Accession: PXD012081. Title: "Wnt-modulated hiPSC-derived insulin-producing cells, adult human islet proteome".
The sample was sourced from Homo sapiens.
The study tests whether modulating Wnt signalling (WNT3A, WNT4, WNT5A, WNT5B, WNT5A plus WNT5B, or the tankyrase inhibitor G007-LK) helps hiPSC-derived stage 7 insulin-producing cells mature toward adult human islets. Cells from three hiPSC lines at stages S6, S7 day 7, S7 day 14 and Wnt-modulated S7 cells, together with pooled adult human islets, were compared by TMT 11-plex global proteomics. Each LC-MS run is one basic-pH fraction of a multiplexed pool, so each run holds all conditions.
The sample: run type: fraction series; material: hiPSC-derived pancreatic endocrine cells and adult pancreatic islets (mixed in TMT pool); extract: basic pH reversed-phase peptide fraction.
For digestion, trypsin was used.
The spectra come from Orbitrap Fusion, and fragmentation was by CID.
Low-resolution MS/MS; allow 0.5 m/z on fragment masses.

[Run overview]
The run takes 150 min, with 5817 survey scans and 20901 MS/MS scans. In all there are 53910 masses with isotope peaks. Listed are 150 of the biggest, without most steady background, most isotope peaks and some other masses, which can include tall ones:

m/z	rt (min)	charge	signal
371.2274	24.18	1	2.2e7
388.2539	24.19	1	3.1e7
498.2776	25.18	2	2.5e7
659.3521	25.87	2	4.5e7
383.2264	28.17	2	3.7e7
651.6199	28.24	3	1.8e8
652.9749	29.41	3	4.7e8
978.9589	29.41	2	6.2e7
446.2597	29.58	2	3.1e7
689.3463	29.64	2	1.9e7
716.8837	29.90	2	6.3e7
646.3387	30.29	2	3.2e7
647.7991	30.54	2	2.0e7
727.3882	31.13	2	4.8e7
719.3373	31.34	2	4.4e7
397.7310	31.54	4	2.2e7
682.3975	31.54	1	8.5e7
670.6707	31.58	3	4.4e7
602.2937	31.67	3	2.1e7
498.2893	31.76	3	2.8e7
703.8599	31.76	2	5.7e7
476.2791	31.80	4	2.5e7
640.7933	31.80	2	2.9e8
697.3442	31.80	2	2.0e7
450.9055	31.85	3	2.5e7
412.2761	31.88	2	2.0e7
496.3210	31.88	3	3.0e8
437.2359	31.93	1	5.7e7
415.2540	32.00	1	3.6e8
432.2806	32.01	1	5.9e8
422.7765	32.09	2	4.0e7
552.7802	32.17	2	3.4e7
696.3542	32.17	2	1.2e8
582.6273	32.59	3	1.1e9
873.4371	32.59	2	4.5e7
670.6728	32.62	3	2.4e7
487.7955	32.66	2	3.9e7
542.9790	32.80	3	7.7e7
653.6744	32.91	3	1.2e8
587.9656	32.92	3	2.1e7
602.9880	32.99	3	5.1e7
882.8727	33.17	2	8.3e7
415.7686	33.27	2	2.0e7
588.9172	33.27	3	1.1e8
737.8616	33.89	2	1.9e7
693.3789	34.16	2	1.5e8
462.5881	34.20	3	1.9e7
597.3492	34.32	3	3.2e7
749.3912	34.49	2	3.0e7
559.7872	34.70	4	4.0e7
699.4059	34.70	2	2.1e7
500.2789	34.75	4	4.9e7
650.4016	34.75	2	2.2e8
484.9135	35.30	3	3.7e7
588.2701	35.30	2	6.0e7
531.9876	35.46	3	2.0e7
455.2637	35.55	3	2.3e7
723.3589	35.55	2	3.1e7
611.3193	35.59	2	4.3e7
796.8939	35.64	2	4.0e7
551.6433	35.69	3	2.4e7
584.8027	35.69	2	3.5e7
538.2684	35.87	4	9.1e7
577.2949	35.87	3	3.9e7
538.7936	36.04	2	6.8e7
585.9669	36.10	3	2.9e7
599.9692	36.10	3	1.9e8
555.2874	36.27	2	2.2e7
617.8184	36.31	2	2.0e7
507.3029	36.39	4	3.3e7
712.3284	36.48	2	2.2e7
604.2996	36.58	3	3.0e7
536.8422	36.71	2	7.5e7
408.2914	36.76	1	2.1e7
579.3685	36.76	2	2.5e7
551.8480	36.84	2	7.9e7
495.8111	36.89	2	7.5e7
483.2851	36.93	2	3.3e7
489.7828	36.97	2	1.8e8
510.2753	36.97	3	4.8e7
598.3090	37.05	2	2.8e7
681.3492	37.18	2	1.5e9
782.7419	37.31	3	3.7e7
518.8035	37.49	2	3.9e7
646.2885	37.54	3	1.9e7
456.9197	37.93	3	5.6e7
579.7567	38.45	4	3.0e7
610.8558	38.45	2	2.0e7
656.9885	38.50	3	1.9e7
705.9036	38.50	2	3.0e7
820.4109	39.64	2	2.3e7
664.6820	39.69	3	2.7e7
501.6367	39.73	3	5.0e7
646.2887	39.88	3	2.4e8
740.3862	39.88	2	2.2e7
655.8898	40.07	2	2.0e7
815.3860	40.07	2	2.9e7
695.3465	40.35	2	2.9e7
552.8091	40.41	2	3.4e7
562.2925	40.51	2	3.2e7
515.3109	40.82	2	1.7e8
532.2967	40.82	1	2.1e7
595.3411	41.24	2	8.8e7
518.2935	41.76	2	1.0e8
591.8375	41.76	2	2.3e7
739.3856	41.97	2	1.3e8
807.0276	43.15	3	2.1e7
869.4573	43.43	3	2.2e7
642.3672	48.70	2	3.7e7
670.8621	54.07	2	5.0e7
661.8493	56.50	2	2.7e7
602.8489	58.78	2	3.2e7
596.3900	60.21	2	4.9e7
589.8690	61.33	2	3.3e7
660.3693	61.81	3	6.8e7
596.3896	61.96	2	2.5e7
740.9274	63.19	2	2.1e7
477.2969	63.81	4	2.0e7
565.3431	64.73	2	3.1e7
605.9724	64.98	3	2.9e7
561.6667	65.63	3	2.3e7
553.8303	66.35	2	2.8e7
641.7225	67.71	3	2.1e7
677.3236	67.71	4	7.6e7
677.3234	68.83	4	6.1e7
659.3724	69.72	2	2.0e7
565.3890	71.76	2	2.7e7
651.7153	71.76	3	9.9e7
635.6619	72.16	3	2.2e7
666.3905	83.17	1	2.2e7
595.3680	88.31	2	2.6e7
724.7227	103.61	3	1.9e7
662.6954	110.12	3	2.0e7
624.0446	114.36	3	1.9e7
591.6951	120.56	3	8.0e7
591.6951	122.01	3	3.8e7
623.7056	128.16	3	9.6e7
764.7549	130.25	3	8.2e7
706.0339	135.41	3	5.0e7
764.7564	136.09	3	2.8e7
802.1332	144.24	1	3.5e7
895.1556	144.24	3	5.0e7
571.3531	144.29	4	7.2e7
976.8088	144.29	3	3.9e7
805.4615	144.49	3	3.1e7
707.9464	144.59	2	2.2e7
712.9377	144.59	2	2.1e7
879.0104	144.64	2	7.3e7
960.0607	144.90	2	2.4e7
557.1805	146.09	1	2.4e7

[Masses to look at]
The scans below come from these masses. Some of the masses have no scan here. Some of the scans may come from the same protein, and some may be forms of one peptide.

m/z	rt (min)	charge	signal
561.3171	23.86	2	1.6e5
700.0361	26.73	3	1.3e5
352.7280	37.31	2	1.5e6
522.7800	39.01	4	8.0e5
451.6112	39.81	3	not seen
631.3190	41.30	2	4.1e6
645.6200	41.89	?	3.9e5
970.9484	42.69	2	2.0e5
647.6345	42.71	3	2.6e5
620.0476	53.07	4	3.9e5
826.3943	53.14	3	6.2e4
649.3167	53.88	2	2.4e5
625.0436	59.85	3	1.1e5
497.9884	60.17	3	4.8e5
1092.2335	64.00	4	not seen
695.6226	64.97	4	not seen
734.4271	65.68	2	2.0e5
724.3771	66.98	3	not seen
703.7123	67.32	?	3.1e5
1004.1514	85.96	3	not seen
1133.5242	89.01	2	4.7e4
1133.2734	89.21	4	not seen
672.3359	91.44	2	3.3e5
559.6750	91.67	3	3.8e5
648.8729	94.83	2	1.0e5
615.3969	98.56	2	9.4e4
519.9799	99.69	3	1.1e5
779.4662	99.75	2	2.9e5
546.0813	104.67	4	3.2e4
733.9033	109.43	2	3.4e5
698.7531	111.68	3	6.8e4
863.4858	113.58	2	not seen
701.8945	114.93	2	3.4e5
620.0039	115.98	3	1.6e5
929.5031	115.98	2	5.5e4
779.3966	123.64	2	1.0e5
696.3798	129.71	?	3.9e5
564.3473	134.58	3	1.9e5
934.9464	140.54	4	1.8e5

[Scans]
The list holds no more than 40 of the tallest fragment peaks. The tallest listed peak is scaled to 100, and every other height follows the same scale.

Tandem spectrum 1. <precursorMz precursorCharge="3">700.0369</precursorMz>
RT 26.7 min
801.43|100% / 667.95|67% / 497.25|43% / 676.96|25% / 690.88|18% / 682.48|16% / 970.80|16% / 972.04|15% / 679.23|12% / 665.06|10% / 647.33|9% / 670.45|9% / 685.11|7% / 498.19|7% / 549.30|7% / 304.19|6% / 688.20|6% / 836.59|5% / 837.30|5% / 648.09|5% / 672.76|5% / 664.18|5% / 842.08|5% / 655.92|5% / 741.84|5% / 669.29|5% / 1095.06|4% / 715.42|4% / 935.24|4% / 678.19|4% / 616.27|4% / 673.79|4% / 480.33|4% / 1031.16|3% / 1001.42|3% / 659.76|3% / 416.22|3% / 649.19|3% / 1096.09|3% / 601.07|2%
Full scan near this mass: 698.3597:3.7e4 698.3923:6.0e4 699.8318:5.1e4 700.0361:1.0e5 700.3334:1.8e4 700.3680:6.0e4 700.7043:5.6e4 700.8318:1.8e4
Candidate peptides:
* (tmt)-GEAEGQAEAK(tmt)GDAPGPR (0.99)
Protein: Cell growth regulator with EF hand domain protein 1 (CGREF1, Q99674)
Peak annotations:
b6 or b12^2: 801.43
y5: 497.25
y5+i: 498.19
y9^2: 549.30
y15^2: 842.08
y13^2: 741.84
y7: 669.29
b10^2: 715.42
b4: 616.27
y5-17: 480.33
b8: 1001.42
b2: 416.22

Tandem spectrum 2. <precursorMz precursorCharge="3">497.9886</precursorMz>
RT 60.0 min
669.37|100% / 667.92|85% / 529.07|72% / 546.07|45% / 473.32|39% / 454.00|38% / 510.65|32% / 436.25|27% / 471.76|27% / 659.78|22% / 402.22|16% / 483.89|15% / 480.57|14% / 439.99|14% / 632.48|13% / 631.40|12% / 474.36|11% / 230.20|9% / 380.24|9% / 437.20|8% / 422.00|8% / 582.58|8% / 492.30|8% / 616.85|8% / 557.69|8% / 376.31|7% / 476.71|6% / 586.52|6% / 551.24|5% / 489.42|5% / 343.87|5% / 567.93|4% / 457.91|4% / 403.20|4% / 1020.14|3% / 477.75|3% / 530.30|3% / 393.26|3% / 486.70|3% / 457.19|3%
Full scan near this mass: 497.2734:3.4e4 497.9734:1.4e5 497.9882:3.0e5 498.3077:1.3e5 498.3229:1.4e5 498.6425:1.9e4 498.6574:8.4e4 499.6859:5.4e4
Candidate peptides:
* (tmt)-GDK(tmt)FIPK(tmt) (0.99)
Protein: Kinesin heavy chain isoform 5C (KIF5C, O60282)
Peak annotations:
y5^2: 546.07
y2: 473.32
b4^2: 454.00
b5^2: 510.65
b2: 402.22
y2+i: 474.36
b3^2: 380.24
parent-18^3: 492.30
y1: 376.31
y3: 586.52
b2+i: 403.20

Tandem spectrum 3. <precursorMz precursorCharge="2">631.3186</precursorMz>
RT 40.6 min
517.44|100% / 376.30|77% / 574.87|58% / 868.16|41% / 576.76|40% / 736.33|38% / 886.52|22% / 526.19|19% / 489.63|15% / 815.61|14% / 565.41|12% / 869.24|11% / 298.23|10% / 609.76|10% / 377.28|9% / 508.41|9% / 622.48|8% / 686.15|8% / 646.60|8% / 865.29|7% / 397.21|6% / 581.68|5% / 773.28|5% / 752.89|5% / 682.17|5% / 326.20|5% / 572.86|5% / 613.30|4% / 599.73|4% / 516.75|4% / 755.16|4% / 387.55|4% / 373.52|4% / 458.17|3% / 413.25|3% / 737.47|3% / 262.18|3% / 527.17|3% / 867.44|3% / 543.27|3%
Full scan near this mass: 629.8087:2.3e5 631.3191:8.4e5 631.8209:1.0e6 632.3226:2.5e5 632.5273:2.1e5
Candidate peptides:
* (ac)-ADPAEC(cam)SIK(tmt) (0.99)
Protein: Kinesin heavy chain isoform 5C (KIF5C, O60282)
Peak annotations:
y7^2: 517.44
y1: 376.30
y8^2: 574.87
y3: 576.76
y4: 736.33
b8: 886.52
b5: 526.19
y2: 489.63
a3: 298.23
y1+i: 377.28
y7-18^2 or b5-18: 508.41
parent-18^2: 622.48
b6: 686.15
b4: 397.21
b7: 773.28
b3: 326.20
b7-18: 755.16
y4+i: 737.47
b5+i: 527.17

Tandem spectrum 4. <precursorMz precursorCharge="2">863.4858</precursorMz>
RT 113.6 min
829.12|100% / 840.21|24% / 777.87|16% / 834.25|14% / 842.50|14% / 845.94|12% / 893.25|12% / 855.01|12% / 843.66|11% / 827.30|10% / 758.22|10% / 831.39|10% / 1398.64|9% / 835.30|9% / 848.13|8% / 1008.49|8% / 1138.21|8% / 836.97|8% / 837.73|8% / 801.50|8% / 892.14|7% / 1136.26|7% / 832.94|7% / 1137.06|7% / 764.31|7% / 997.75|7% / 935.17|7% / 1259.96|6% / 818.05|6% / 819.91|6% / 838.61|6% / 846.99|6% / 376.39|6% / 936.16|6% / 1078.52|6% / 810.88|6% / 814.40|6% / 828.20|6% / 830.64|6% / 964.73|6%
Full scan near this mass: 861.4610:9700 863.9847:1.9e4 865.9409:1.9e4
Candidate peptides:
* (tmt)-VFITSDLC(cam)GQK(tmt) (0.60)
* (tmt)-EAMSNK(tmt)AC(cam)K(tmt) (0.05)
Protein: Anaphase-promoting complex subunit 1 (ANAPC1, Q9H1A4), if the peptide is right
Peak annotations for the first candidate:
y5: 834.25
y5+i: 835.30
b6: 892.14

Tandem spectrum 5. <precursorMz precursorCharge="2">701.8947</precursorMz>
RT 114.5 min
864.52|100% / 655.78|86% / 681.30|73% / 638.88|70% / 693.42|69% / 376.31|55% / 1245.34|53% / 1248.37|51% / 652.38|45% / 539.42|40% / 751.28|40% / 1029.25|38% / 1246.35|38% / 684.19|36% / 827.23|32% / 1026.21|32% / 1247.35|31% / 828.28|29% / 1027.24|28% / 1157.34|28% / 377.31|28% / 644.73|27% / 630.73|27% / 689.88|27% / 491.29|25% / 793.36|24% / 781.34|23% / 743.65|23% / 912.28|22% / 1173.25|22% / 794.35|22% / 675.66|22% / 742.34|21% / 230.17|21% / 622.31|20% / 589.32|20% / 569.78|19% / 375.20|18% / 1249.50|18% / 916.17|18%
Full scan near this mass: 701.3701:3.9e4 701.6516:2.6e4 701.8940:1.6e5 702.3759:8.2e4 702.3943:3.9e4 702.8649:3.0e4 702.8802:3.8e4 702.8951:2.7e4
Candidate peptides:
* (tmt)-FNMELYK(tmt) (0.99)
Protein: Netrin-1 (NTN1, O95631)
Peak annotations:
b5: 864.52
y1: 376.31
y3: 652.38
y2: 539.42
b4: 751.28
y6: 1026.21
b2: 491.29
y4: 781.34
y5: 912.28
b3: 622.31

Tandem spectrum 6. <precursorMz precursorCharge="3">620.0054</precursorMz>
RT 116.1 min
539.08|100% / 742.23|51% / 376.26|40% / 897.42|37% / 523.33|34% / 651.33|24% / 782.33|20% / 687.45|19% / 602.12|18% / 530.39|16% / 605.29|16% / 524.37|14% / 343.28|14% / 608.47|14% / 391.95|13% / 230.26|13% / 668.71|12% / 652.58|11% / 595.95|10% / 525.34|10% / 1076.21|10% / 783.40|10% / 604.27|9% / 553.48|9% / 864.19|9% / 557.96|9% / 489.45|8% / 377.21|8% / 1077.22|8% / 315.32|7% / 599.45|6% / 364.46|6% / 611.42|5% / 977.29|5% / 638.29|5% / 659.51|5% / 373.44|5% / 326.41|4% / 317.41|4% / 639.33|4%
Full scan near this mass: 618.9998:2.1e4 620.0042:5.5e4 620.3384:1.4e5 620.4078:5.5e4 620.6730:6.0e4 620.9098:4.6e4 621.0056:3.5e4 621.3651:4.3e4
Candidate peptides:
* (tmt)-TGTLTC(cam)NVMQFK(tmt) (0.99)
Protein: Phospholipid-transporting ATPase IA (ATP8A1, Q9Y2Q0)
Peak annotations:
b8^2: 539.08
b11^2: 742.23
y1: 376.26
y2: 523.33
y3: 651.33
y4: 782.33
b4: 602.12
y2+i: 524.37
y4^2: 391.95
b10^2: 668.71
y4+i: 783.40
b9^2: 604.27
b7^2 or b3: 489.45
y1+i: 377.21
b7: 977.29
b10-18^2: 659.51
y3^2: 326.41

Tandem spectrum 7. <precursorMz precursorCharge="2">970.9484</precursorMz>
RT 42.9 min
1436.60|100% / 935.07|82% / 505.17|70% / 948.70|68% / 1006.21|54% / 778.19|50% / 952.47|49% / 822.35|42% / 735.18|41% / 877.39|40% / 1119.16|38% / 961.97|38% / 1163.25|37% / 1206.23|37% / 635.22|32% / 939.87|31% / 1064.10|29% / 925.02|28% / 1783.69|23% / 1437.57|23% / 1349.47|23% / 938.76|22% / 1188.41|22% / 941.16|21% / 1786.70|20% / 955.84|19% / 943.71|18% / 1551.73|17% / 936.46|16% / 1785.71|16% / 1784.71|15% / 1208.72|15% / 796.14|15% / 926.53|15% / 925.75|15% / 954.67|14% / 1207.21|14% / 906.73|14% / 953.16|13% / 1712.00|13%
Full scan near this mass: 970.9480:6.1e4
Candidate peptides:
* (tmt)-C(cam)DSGEVELSPC(cam)TTTR (0.99)
Protein: Tumor necrosis factor receptor superfamily member 10B (TNFRSF10B, O14763)
Peak annotations:
y13: 1436.60
y8: 935.07
b2: 505.17
b7: 1006.21
b5: 778.19
y7: 822.35
y6: 735.18
b6: 877.39
b8: 1119.16
parent-18^2: 961.97
y10: 1163.25
b9: 1206.23
y9: 1064.10
y13+i: 1437.57
y12: 1349.47
b9-18: 1188.41
y14: 1551.73
b9+i: 1207.21

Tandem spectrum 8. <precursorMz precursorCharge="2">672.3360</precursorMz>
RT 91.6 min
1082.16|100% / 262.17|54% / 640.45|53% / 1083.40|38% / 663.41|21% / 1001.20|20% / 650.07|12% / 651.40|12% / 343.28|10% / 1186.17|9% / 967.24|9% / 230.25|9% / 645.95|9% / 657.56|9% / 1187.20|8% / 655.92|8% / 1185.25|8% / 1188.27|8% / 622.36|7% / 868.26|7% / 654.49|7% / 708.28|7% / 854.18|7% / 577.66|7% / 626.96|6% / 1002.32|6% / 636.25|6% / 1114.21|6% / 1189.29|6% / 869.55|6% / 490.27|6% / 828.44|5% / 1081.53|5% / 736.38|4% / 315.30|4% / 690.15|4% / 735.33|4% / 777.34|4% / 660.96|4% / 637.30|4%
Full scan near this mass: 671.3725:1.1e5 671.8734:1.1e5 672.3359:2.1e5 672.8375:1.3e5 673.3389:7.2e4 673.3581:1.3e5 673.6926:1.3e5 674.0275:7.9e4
Candidate peptides:
* (tmt)-IFSMC(cam)VDSR (0.99)
Protein: VPS35 endosomal protein-sorting factor-like (VPS35L, Q7Z3J2)
Peak annotations:
b7: 1082.16
y2: 262.17
parent-18^2: 663.41
y8: 1001.20
b1: 343.28
b6: 967.24
b5: 868.26
b4: 708.28
y7: 854.18
y8+i: 1002.32
y5: 636.25
b2: 490.27
a1: 315.30
b4-18: 690.15

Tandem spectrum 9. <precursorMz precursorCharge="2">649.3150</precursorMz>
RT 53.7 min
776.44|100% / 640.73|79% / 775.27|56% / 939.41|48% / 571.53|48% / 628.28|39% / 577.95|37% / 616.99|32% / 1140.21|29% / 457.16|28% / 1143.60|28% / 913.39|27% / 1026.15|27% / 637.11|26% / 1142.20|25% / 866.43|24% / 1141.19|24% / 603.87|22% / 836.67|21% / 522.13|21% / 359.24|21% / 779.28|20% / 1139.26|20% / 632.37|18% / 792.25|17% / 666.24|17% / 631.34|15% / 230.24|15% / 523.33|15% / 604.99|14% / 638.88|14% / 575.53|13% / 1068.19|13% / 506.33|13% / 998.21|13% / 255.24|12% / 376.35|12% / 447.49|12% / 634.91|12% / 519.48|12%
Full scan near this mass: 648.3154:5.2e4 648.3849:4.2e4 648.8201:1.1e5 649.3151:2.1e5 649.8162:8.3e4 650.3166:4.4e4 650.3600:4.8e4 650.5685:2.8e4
Candidate peptides:
* (tmt)-EFC(cam)LSC(cam)PR (0.99)
Protein: Phosphatidylinositol N-acetylglucosaminyltransferase subunit H (PIGH, Q14442)
Peak annotations:
parent-18^2: 640.73
y6-17: 775.27
y7: 939.41
b5: 866.43
b1: 359.24
b4: 779.28
y5: 632.37
y6: 792.25
b3: 666.24
b2: 506.33
y2-17: 255.24
y4: 519.48

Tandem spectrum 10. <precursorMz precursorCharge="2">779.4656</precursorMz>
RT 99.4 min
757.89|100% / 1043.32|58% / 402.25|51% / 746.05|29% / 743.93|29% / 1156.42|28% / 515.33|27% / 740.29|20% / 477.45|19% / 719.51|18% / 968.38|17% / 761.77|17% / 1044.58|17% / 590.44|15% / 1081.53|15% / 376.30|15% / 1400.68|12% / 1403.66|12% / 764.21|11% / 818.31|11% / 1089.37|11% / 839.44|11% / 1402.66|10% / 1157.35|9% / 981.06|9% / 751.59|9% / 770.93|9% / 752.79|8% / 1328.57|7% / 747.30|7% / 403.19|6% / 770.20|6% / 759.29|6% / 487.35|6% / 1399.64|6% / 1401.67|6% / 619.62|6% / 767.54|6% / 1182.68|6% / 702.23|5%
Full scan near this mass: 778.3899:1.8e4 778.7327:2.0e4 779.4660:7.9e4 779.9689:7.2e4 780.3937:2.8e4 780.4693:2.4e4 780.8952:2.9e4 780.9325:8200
Candidate peptides:
* (tmt)-GDLPQVEITK(tmt) (0.99)
Protein: Rho guanine nucleotide exchange factor 16 (ARHGEF16, Q5VV41)
Peak annotations:
y7: 1043.32
b2: 402.25
b3: 515.33
b5: 740.29
y2: 477.45
y4: 719.51
b7: 968.38
y3: 590.44
b8: 1081.53
y1: 376.30
y5: 818.31
b6: 839.44
b2+i: 403.19
a3: 487.35
b9: 1182.68
y4-17: 702.23

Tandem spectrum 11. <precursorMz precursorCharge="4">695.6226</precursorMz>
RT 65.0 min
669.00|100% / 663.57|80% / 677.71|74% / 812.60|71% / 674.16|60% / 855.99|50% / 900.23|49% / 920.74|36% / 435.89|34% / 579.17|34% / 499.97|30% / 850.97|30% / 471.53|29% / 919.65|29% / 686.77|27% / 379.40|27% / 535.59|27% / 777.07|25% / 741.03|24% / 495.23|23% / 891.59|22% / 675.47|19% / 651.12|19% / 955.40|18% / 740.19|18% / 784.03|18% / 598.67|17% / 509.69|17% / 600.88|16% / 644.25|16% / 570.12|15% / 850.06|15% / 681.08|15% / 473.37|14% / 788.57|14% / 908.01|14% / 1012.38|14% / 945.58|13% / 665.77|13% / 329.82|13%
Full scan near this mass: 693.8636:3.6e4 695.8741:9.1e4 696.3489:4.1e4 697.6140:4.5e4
Candidate peptides:
* (tmt)-QHYVLAGASGSPGEEVAIRPSTAPR (0.99)
Protein: Huntingtin-interacting protein 1-related protein (HIP1R, O75146)
Peak annotations:
y12^2: 663.57
y16^2: 812.60
y17^2: 855.99
b5^2: 435.89
b9^2: 579.17
b7^2: 499.97
b6^2: 471.53
b4^2: 379.40
b8^2: 535.59
b2: 495.23
y18^2: 891.59
b11^2: 651.12
y20^2: 955.40
y21^2: 1012.38
b3^2: 329.82

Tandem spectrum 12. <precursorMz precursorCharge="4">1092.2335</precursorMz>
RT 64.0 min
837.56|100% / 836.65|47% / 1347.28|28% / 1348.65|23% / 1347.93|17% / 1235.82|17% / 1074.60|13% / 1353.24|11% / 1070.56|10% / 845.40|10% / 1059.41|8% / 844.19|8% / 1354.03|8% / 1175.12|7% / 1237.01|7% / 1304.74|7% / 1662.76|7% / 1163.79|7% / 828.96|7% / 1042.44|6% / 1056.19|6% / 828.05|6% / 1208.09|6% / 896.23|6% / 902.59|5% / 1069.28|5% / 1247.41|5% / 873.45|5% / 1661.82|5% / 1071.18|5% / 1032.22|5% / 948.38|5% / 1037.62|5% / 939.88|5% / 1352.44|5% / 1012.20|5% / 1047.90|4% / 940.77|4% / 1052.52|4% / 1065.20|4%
Candidate peptides:
* (tmt)-GVGLAGC(cam)PSAC(cam)QC(cam)NPHGSYGGTC(cam)DPATGQC(cam)SC(cam)RPGVGGLR picked at isotope +1 (0.30)
Protein: Agrin (AGRN, O00468), if the peptide is right
Peak annotations:
y16^2: 836.65
b24^2: 1347.28
y24^2: 1235.82
b7: 844.19
b14+i: 1662.76
y22^2: 1163.79
b14: 1661.82
b16^2: 948.38

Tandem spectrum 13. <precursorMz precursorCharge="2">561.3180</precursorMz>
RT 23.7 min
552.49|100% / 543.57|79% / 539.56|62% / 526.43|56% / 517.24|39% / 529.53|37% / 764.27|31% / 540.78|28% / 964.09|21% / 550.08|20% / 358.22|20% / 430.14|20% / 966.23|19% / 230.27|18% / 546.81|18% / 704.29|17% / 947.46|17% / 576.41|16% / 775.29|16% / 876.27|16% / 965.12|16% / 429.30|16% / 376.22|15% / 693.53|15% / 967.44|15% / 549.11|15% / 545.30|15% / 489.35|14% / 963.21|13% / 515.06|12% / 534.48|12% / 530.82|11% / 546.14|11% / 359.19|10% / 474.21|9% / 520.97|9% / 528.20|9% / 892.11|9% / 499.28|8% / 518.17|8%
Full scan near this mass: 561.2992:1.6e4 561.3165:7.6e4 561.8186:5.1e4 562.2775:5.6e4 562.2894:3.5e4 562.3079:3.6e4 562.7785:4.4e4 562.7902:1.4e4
Candidate peptides:
* (tmt)-QAFQATAR (0.99)
Protein: Exostosin-like 3 (EXTL3, O43909)
Peak annotations:
parent-18^2: 552.49
y7: 764.27
b1: 358.22
b4: 704.29
b7: 947.46
b3: 576.41
b5: 775.29
b6: 876.27
b2: 429.30
y6: 693.53
y5-18: 528.20

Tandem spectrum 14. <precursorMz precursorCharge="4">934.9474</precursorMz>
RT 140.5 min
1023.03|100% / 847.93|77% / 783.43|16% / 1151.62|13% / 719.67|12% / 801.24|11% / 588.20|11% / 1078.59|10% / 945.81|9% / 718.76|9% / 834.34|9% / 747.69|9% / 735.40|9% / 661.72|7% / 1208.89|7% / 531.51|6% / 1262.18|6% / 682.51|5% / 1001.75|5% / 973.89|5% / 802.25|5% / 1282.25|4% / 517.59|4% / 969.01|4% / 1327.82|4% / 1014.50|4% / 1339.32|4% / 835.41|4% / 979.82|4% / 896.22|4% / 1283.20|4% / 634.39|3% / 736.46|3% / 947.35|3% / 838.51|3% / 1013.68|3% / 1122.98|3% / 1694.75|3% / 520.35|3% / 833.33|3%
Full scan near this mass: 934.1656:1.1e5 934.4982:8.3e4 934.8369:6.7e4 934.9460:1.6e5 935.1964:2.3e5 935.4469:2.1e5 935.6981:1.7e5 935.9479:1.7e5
Candidate peptides:
* (tmt)-C(cam)C(cam)NHPYLFDGAEPGPPYTTDMHLVTNSGK(tmt) (0.99)
Protein: SWI/SNF-related matrix-associated actin-dependent regulator of chromatin subfamily A member 5 (SMARCA5, O60264)
Peak annotations:
b4: 801.24
b7^2: 588.20
y15^2: 945.81
b9^2: 718.76
y6: 834.34
b10^2: 747.69
y5: 735.40
y21^2: 1208.89
b4+i: 802.25
y22^2: 1282.25
y6+i: 835.41
y4: 634.39
y5+i: 736.46
y17-18^2: 1013.68
y3: 520.35

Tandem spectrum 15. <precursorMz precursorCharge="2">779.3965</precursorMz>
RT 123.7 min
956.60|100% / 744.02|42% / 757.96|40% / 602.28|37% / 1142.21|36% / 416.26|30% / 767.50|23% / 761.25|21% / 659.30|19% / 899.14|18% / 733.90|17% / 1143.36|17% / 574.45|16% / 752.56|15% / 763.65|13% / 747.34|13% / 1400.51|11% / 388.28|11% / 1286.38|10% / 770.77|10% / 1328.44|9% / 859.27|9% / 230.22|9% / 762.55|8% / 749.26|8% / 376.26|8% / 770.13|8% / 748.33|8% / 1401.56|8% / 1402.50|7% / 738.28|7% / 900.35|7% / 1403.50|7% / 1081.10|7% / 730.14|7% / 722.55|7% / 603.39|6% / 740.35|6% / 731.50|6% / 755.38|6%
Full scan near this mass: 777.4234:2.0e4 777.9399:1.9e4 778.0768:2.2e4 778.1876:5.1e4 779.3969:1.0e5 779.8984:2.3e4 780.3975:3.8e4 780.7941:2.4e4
Candidate peptides:
* (tmt)-WWPAEIC(cam)NPR (0.99)
Protein: Histone-lysine N-methyltransferase NSD3 (NSD3, Q9BZ95)
Peak annotations:
y8: 956.60
b2: 602.28
y9: 1142.21
b1: 416.26
y5: 659.30
y9+i: 1143.36
a2: 574.45
b4-18: 752.56
a1: 388.28
b8: 1286.38
y7: 859.27
b2+i: 603.39

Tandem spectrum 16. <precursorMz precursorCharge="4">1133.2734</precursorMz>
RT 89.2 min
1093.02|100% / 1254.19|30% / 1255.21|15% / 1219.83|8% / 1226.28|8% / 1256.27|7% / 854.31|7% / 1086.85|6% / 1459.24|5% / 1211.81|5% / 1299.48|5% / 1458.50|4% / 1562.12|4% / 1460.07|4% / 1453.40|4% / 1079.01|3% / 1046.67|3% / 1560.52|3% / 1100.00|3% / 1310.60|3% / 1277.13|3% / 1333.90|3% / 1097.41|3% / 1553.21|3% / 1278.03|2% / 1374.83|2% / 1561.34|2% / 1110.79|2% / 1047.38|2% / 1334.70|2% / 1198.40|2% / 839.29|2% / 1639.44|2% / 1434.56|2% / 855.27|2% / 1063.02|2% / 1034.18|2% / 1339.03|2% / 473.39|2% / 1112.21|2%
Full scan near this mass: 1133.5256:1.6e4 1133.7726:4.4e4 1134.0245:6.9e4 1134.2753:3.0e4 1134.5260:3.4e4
Candidate peptides:
* (tmt)-SGC(cam)TPC(cam)SC(cam)DPQGAVRDDC(cam)EQMTGLC(cam)SC(cam)K(tmt)PGVAGPK(tmt) (0.90)
Protein: Agrin (AGRN, O00468)
Peak annotations:
y26^3: 1093.02
b9: 1254.19
b9+i: 1255.21
y18^2: 1219.83
y7: 854.31
y10: 1458.50
b17^2: 1046.67
y19^2: 1277.13
y7+i: 855.27

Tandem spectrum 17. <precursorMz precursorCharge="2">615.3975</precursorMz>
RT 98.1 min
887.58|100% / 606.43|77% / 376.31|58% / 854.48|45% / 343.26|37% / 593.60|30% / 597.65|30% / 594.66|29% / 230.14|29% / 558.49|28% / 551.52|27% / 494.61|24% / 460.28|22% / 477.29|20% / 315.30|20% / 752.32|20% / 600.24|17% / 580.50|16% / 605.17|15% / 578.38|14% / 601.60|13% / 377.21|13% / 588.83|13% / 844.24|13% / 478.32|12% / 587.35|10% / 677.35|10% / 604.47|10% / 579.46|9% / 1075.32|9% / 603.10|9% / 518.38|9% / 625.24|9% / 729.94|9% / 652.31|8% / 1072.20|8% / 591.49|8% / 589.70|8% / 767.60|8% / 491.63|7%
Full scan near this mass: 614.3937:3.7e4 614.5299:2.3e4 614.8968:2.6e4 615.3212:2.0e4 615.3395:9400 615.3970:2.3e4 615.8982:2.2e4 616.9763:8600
Candidate peptides:
* (tmt)-LPLVSDK(tmt) (0.95)
Protein: GREB1-like protein (GREB1L, Q9C091)
Peak annotations:
y6: 887.58
parent-18^2: 606.43
y1: 376.31
b6: 854.48
b1: 343.26
a1: 315.30
y3: 578.38
y1+i: 377.21
y4: 677.35

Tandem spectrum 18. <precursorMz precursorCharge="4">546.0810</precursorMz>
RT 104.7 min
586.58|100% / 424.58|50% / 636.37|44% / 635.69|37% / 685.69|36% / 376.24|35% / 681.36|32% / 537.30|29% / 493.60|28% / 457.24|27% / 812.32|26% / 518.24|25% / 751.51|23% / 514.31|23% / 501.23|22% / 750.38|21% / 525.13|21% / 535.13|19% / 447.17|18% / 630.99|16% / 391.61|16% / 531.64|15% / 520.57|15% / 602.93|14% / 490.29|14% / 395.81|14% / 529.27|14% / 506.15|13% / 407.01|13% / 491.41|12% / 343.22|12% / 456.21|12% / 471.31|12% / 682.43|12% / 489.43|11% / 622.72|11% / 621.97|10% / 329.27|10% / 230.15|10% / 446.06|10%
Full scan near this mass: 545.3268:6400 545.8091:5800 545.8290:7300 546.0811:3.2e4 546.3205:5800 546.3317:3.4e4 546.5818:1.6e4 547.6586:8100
Candidate peptides:
* (tmt)-QLPIMVVGEHK(tmt)DK(tmt) (0.99)
Protein: WD repeat-containing protein 47 (WDR47, O94967)
Peak annotations:
y6^2: 586.58
y7^3 or y3^2: 424.58
y7^2: 636.37
y8^2: 685.69
y1: 376.24
b4: 681.36
b5: 812.32
y9^3: 501.23
b6^2: 456.21
b2: 471.31
b4+i: 682.43

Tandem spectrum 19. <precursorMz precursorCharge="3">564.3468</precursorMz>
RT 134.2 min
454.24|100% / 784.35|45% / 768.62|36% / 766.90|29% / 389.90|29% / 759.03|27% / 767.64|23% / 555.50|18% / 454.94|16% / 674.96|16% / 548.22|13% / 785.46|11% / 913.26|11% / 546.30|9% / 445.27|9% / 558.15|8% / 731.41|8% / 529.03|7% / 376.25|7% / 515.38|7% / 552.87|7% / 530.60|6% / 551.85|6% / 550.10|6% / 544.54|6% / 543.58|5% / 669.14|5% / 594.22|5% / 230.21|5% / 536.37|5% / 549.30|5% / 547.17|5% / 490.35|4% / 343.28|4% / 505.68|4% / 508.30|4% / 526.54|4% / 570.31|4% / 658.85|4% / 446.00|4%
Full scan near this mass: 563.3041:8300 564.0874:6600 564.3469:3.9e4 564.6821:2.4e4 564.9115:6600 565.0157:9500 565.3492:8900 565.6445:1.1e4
Candidate peptides:
* (tmt)-ILNVDEFVK(tmt)R (0.99)
Protein: Integrator complex subunit 7 (INTS7, Q9NVH2)
Peak annotations:
y5^2: 454.24
b5: 784.35
y4^2: 389.90
b9^2: 759.03
y9^2: 674.96
b5+i: 785.46
y5-18^2: 445.27
y2-17: 515.38
b1: 343.28
b3: 570.31

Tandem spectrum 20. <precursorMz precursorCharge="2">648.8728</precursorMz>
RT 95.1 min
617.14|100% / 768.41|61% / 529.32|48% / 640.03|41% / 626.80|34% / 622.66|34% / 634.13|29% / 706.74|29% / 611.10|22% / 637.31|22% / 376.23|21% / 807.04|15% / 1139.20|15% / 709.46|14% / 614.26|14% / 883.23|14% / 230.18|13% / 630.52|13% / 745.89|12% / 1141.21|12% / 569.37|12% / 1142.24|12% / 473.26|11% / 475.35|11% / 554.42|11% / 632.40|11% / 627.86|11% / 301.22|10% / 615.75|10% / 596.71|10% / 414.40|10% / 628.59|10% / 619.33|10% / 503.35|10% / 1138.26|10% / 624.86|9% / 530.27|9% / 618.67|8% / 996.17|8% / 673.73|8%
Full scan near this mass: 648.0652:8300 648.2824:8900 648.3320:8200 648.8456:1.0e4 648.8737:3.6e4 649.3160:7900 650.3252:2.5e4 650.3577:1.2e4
Candidate peptides:
* (tmt)-AIDMFNK(tmt) (0.99)
Protein: Mitochondrial import receptor subunit TOM70 (TOMM70, O94826)
Peak annotations:
y4: 768.41
b3: 529.32
parent-18^2: 640.03
y3: 637.31
y1: 376.23
y2-17: 473.26
b1: 301.22
y3-18: 619.33
b3+i: 530.27

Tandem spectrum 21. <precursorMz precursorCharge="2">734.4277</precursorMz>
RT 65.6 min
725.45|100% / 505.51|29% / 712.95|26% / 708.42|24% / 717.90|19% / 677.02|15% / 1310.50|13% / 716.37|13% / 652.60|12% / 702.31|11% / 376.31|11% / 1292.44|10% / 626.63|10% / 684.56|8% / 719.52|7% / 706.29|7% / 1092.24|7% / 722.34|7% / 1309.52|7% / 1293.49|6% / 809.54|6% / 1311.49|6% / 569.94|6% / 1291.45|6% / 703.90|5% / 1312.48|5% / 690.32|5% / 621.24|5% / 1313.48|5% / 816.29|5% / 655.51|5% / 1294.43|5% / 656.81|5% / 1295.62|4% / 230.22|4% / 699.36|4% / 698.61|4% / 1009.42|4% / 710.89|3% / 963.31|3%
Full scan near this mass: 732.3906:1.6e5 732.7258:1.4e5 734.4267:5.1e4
Candidate peptides: unidentified

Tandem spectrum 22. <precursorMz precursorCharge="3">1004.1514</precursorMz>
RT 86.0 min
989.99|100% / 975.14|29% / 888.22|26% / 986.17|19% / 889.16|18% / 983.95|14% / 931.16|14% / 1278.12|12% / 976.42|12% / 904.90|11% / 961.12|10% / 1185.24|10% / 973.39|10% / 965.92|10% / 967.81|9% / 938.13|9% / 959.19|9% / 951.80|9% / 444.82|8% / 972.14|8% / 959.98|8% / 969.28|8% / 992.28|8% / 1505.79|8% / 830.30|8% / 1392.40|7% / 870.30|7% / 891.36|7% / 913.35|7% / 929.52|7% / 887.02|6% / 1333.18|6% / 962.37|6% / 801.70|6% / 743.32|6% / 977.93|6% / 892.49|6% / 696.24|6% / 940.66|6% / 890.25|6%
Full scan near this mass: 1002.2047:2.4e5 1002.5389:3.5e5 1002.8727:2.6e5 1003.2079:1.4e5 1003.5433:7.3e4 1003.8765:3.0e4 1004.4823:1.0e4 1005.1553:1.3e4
Candidate peptides:
* (tmt)-GLNTSQESDDDILDESSSPEGTQK(tmt) (0.60)
Protein: Rho guanine nucleotide exchange factor 16 (ARHGEF16, Q5VV41), if the peptide is right
Peak annotations:
y7 or b16^2: 975.14
y6: 888.22
y6+i: 889.16
b15^2: 931.16
b16-18^2: 965.92
b7: 959.19
y6^2: 444.82
b6: 830.30
y6-18: 870.30
b11^2: 696.24

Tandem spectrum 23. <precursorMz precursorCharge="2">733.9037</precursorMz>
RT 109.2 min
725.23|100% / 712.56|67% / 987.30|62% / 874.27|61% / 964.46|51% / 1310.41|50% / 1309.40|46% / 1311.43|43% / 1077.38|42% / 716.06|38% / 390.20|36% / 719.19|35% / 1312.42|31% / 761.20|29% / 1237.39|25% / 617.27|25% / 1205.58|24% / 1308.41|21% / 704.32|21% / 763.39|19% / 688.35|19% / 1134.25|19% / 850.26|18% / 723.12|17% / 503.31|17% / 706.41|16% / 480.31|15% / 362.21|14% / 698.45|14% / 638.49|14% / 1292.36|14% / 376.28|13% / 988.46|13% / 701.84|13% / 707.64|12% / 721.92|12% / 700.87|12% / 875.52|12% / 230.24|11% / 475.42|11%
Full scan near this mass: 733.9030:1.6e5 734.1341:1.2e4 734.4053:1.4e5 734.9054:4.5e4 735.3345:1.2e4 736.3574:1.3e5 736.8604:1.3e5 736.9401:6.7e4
Candidate peptides:
* (tmt)-C(cam)LNSGLLFASR (0.99)
Protein: Sphingomyelin phosphodiesterase 3 (SMPD3, Q9NY59)
Peak annotations:
parent-18^2: 725.23
b7: 987.30
b6: 874.27
y9: 964.46
y10: 1077.38
b1: 390.20
b5: 761.20
b3: 617.27
b9: 1205.58
b4: 704.32
y7: 763.39
y6-18: 688.35
y8: 850.26
b2: 503.31
y6: 706.41
y4: 480.31
a1: 362.21
b7+i: 988.46
a2: 475.42

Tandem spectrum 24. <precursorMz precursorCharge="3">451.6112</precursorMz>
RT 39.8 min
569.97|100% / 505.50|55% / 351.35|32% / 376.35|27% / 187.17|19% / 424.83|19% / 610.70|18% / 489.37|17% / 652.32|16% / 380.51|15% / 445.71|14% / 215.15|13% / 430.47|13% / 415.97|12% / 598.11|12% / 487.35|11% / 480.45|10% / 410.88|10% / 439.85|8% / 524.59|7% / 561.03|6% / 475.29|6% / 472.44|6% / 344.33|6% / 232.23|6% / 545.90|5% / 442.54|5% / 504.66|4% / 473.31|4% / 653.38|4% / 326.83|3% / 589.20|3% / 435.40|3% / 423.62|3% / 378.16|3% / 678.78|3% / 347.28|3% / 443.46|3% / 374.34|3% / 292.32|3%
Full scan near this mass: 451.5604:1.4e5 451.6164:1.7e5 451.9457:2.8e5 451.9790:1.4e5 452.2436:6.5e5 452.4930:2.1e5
Candidate peptides:
* (tmt)-ETQIYIK(tmt) (0.80)
Protein: Transformation/transcription domain-associated protein (TRRAP, Q9Y4A5), if the peptide is right
Peak annotations:
b4^2: 351.35
y1: 376.35
y2 or b6^2: 489.37
y3: 652.32
parent-18^3: 445.71
b6-18^2: 480.45
y2-17: 472.44
y3+i: 653.38

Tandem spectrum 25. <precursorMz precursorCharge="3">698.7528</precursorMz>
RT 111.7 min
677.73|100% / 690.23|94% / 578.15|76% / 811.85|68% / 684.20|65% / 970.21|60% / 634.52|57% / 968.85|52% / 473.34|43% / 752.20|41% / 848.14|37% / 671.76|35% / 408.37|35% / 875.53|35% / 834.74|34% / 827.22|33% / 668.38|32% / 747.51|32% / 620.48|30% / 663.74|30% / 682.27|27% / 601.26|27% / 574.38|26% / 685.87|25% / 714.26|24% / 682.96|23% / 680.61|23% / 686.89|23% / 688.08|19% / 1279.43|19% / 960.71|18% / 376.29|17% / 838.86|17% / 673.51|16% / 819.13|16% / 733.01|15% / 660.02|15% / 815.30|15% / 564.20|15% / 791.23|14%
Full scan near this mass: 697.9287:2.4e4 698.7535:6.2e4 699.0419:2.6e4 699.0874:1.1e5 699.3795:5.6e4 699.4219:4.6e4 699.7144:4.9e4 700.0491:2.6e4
Candidate peptides:
* (tmt)-DLK(tmt)PQNILLSNPAGR (0.99)
Protein: Serine/threonine-protein kinase ULK1 (ULK1, O75385)
Peak annotations:
b6^2 or y14-18^3: 578.15
b7^2: 634.52
b11^2: 848.14
b3^2: 408.37
y14^2: 875.53
y8: 827.22
b9^2: 747.51
b8-18^2 or b8-17^2: 682.27
y6: 601.26
y7: 714.26
y12: 1279.43
b14^2: 960.71
b11-18^2: 838.86
y13^2: 819.13
b3: 815.30
b10^2: 791.23

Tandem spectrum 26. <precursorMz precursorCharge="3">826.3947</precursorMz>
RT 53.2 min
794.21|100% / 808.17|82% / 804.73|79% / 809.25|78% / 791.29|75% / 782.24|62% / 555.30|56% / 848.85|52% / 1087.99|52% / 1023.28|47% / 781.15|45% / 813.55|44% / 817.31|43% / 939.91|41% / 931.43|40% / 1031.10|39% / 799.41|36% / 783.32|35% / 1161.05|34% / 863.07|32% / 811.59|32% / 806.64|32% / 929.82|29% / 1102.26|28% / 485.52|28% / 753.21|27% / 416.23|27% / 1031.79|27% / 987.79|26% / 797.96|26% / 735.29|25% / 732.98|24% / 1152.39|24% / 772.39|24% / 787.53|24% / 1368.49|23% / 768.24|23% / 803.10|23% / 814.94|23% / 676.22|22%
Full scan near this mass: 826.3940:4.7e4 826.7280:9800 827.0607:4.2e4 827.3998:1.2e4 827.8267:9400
Candidate peptides:
* (tmt)-ADSYDRGDLENQMHIAEQR (0.99)
Protein: E3 ubiquitin-protein ligase ARIH2 (ARIH2, O95376)
Peak annotations:
b8^2: 555.30
y14^2: 848.85
b17^2: 1087.99
b14^2: 931.43
b13^2: 863.07
y6: 753.21
b2: 416.23
y17^2: 1031.79
y16^2 or b15^2: 987.79
y6-18: 735.29
b18^2: 1152.39
y11: 1368.49
b10^2 or y11-18^2: 676.22

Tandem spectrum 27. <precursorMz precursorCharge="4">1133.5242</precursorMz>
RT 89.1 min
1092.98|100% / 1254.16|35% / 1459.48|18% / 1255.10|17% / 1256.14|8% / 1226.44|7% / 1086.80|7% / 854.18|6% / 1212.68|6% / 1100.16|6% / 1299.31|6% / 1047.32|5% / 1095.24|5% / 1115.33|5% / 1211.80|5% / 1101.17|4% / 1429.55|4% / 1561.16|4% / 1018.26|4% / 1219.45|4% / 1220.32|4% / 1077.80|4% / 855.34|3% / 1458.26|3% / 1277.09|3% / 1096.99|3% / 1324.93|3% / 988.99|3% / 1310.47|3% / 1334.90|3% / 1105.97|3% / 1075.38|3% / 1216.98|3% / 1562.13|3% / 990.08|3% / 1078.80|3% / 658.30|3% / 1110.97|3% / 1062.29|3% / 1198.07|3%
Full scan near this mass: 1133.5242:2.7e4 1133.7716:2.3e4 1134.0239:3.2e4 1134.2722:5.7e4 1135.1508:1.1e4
Candidate peptides:
* (tmt)-SGC(cam)TPC(cam)SC(cam)DPQGAVRDDC(cam)EQMTGLC(cam)SC(cam)K(tmt)PGVAGPK(tmt) picked at isotope +1 (0.85)
Protein: Agrin (AGRN, O00468)
Peak annotations:
y26^3: 1092.98
b9: 1254.16
b9+i: 1255.10
y7: 854.18
y18^2: 1219.45
y7+i: 855.34
y19^2: 1277.09

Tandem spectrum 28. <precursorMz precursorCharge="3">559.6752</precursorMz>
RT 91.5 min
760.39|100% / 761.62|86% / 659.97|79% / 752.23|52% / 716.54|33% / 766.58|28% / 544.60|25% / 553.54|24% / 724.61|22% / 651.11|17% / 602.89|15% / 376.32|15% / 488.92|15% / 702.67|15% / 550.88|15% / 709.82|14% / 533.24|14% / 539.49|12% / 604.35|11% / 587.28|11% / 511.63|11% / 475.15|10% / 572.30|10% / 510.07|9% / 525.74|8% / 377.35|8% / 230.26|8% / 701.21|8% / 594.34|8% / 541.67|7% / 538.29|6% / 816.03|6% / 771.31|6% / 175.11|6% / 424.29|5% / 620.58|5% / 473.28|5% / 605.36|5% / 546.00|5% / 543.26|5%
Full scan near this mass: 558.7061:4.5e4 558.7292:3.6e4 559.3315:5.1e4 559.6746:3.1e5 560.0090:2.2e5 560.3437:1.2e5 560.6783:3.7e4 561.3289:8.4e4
Candidate peptides:
* (tmt)-FLK(tmt)EEVNIAR (0.99)
Protein: Isoform 2 of Neuronal-specific septin-3 (SEPTIN3, Q9UH03-2) (or a close relative)
Peak annotations:
b7^2: 659.97
b9^2: 752.23
b8^2: 716.54
b5-18^2: 544.60
b5^2: 553.54
y9^2 or b7-18^2: 651.11
b6^2: 602.89
b4^2: 488.92
y5: 572.30
y6: 701.21
y1: 175.11
b3^2: 424.29
y4: 473.28

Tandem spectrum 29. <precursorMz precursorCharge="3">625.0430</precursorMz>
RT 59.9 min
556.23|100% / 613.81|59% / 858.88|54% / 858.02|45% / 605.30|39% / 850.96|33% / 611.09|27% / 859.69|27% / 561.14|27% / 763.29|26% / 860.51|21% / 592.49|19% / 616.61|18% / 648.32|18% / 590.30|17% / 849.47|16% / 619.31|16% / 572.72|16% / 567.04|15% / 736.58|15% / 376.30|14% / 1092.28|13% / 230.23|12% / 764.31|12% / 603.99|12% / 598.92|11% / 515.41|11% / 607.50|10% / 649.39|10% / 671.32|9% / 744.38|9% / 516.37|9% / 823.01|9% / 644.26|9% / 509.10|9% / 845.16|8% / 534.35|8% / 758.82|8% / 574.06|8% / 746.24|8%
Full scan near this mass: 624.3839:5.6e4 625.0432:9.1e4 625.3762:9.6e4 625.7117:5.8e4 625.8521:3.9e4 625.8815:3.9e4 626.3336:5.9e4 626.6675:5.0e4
Candidate peptides:
* (tmt)-RFDDK(tmt)YTLK(tmt) (0.99)
Protein: Signal peptidase complex subunit 2 (SPCS2, Q15005)
Peak annotations:
y5^2: 556.23
y6^2: 613.81
b5^2: 561.14
b4: 763.29
b3: 648.32
y3: 590.30
parent-18^3: 619.31
y1: 376.30
b4+i: 764.31
b2-18: 515.41
b3+i: 649.39
y7^2: 671.32
y8^2: 744.38
b4-17: 746.24

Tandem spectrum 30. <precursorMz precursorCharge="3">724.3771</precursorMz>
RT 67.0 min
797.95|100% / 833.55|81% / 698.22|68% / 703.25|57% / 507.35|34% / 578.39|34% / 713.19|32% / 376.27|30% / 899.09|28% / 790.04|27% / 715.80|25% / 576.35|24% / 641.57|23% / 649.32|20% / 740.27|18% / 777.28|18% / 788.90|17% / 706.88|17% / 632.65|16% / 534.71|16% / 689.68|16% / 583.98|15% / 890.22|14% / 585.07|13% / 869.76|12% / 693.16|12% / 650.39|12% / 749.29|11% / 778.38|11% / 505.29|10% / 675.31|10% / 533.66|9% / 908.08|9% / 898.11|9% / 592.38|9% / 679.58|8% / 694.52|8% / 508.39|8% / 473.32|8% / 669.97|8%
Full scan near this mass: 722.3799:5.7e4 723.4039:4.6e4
Candidate peptides:
* (tmt)-QAYTGNN(deam)SSQIQAAMK(tmt) (0.45)
* (tmt)-QAYTGN(deam)NSSQIQAAMK(tmt) (0.40)
* (tmt)-QAYTGNNSSQ(deam)IQAAMK(tmt) (0.05)
Protein: Mitochondrial import receptor subunit TOM70 (TOMM70, O94826)
Peak annotations for the first candidate:
b11^2: 698.22
y2: 507.35
y3: 578.39
y1: 376.27
b10^2: 641.57
y4: 649.32
y5: 777.28
b4: 693.16
y5+i: 778.38
b4-18: 675.31
b8^2: 533.66
b3: 592.38
y2+i: 508.39

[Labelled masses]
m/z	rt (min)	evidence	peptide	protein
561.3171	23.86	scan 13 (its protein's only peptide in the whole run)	(tmt)-QAFQATAR	EXTL3 (rests on one peptide)
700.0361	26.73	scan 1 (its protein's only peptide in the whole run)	(tmt)-GEAEGQAEAK(tmt)GDAPGPR	CGREF1 (rests on one peptide)
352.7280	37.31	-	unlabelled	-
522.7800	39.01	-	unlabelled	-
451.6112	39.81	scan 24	(tmt)-ETQIYIK(tmt) (uncertain)	TRRAP, if the peptide is right
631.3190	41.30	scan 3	(ac)-ADPAEC(cam)SIK(tmt)	KIF5C
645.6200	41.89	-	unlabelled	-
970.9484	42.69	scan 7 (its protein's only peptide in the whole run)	(tmt)-C(cam)DSGEVELSPC(cam)TTTR	TNFRSF10B (rests on one peptide)
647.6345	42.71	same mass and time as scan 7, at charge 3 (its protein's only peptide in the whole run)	(tmt)-C(cam)DSGEVELSPC(cam)TTTR	TNFRSF10B (rests on one peptide)
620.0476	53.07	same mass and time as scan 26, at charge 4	(tmt)-ADSYDRGDLENQMHIAEQR	ARIH2
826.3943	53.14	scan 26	(tmt)-ADSYDRGDLENQMHIAEQR	ARIH2
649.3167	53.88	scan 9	(tmt)-EFC(cam)LSC(cam)PR	PIGH
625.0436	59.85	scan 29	(tmt)-RFDDK(tmt)YTLK(tmt)	SPCS2
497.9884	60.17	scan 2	(tmt)-GDK(tmt)FIPK(tmt)	KIF5C
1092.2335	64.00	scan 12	(tmt)-GVGLAGC(cam)PSAC(cam)QC(cam)NPHGSYGGTC(cam)DPATGQC(cam)SC(cam)RPGVGGLR picked at isotope +1 (only a guess)	AGRN, if the peptide is right
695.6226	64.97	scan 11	(tmt)-QHYVLAGASGSPGEEVAIRPSTAPR	HIP1R
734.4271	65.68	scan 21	unlabelled	-
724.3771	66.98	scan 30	(tmt)-QAYTGNN(deam)SSQIQAAMK(tmt) (site uncertain)	TOMM70
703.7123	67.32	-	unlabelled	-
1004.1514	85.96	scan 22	(tmt)-GLNTSQESDDDILDESSSPEGTQK(tmt) (uncertain)	ARHGEF16, if the peptide is right
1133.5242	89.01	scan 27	(tmt)-SGC(cam)TPC(cam)SC(cam)DPQGAVRDDC(cam)EQMTGLC(cam)SC(cam)K(tmt)PGVAGPK(tmt) picked at isotope +1	AGRN
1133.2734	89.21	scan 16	(tmt)-SGC(cam)TPC(cam)SC(cam)DPQGAVRDDC(cam)EQMTGLC(cam)SC(cam)K(tmt)PGVAGPK(tmt)	AGRN
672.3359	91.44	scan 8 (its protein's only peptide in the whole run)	(tmt)-IFSMC(cam)VDSR	VPS35L (rests on one peptide)
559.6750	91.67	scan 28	(tmt)-FLK(tmt)EEVNIAR	SEPTIN3 (or a close relative)
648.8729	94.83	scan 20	(tmt)-AIDMFNK(tmt)	TOMM70
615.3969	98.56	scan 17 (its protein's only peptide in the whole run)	(tmt)-LPLVSDK(tmt)	GREB1L (rests on one peptide)
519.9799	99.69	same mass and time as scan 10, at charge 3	(tmt)-GDLPQVEITK(tmt)	ARHGEF16
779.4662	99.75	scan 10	(tmt)-GDLPQVEITK(tmt)	ARHGEF16
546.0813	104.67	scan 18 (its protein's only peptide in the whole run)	(tmt)-QLPIMVVGEHK(tmt)DK(tmt)	WDR47 (rests on one peptide)
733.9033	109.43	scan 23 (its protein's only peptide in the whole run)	(tmt)-C(cam)LNSGLLFASR	SMPD3 (rests on one peptide)
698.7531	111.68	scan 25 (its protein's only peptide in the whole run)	(tmt)-DLK(tmt)PQNILLSNPAGR	ULK1 (rests on one peptide)
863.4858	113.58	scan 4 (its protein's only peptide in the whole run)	(tmt)-VFITSDLC(cam)GQK(tmt) (uncertain)	ANAPC1, if the peptide is right (rests on one peptide)
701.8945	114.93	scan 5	(tmt)-FNMELYK(tmt)	NTN1
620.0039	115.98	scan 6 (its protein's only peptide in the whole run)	(tmt)-TGTLTC(cam)NVMQFK(tmt)	ATP8A1 (rests on one peptide)
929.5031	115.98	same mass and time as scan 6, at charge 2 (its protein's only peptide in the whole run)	(tmt)-TGTLTC(cam)NVMQFK(tmt)	ATP8A1 (rests on one peptide)
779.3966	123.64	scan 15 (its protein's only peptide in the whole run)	(tmt)-WWPAEIC(cam)NPR	NSD3 (rests on one peptide)
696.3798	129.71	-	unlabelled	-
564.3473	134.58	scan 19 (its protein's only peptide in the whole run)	(tmt)-ILNVDEFVK(tmt)R	INTS7 (rests on one peptide)
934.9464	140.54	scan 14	(tmt)-C(cam)C(cam)NHPYLFDGAEPGPPYTTDMHLVTNSGK(tmt)	SMARCA5

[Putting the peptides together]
- Scans 2 and 3: 2 peptides of Kinesin heavy chain isoform 5C (KIF5C, O60282). These scans cover residues 2-10 and 26-32 of its 957 residues.
- Scans 20 and 30: 2 peptides of Mitochondrial import receptor subunit TOM70 (TOMM70, O94826). These scans cover residues 448-463 and 564-570 of its 608 residues.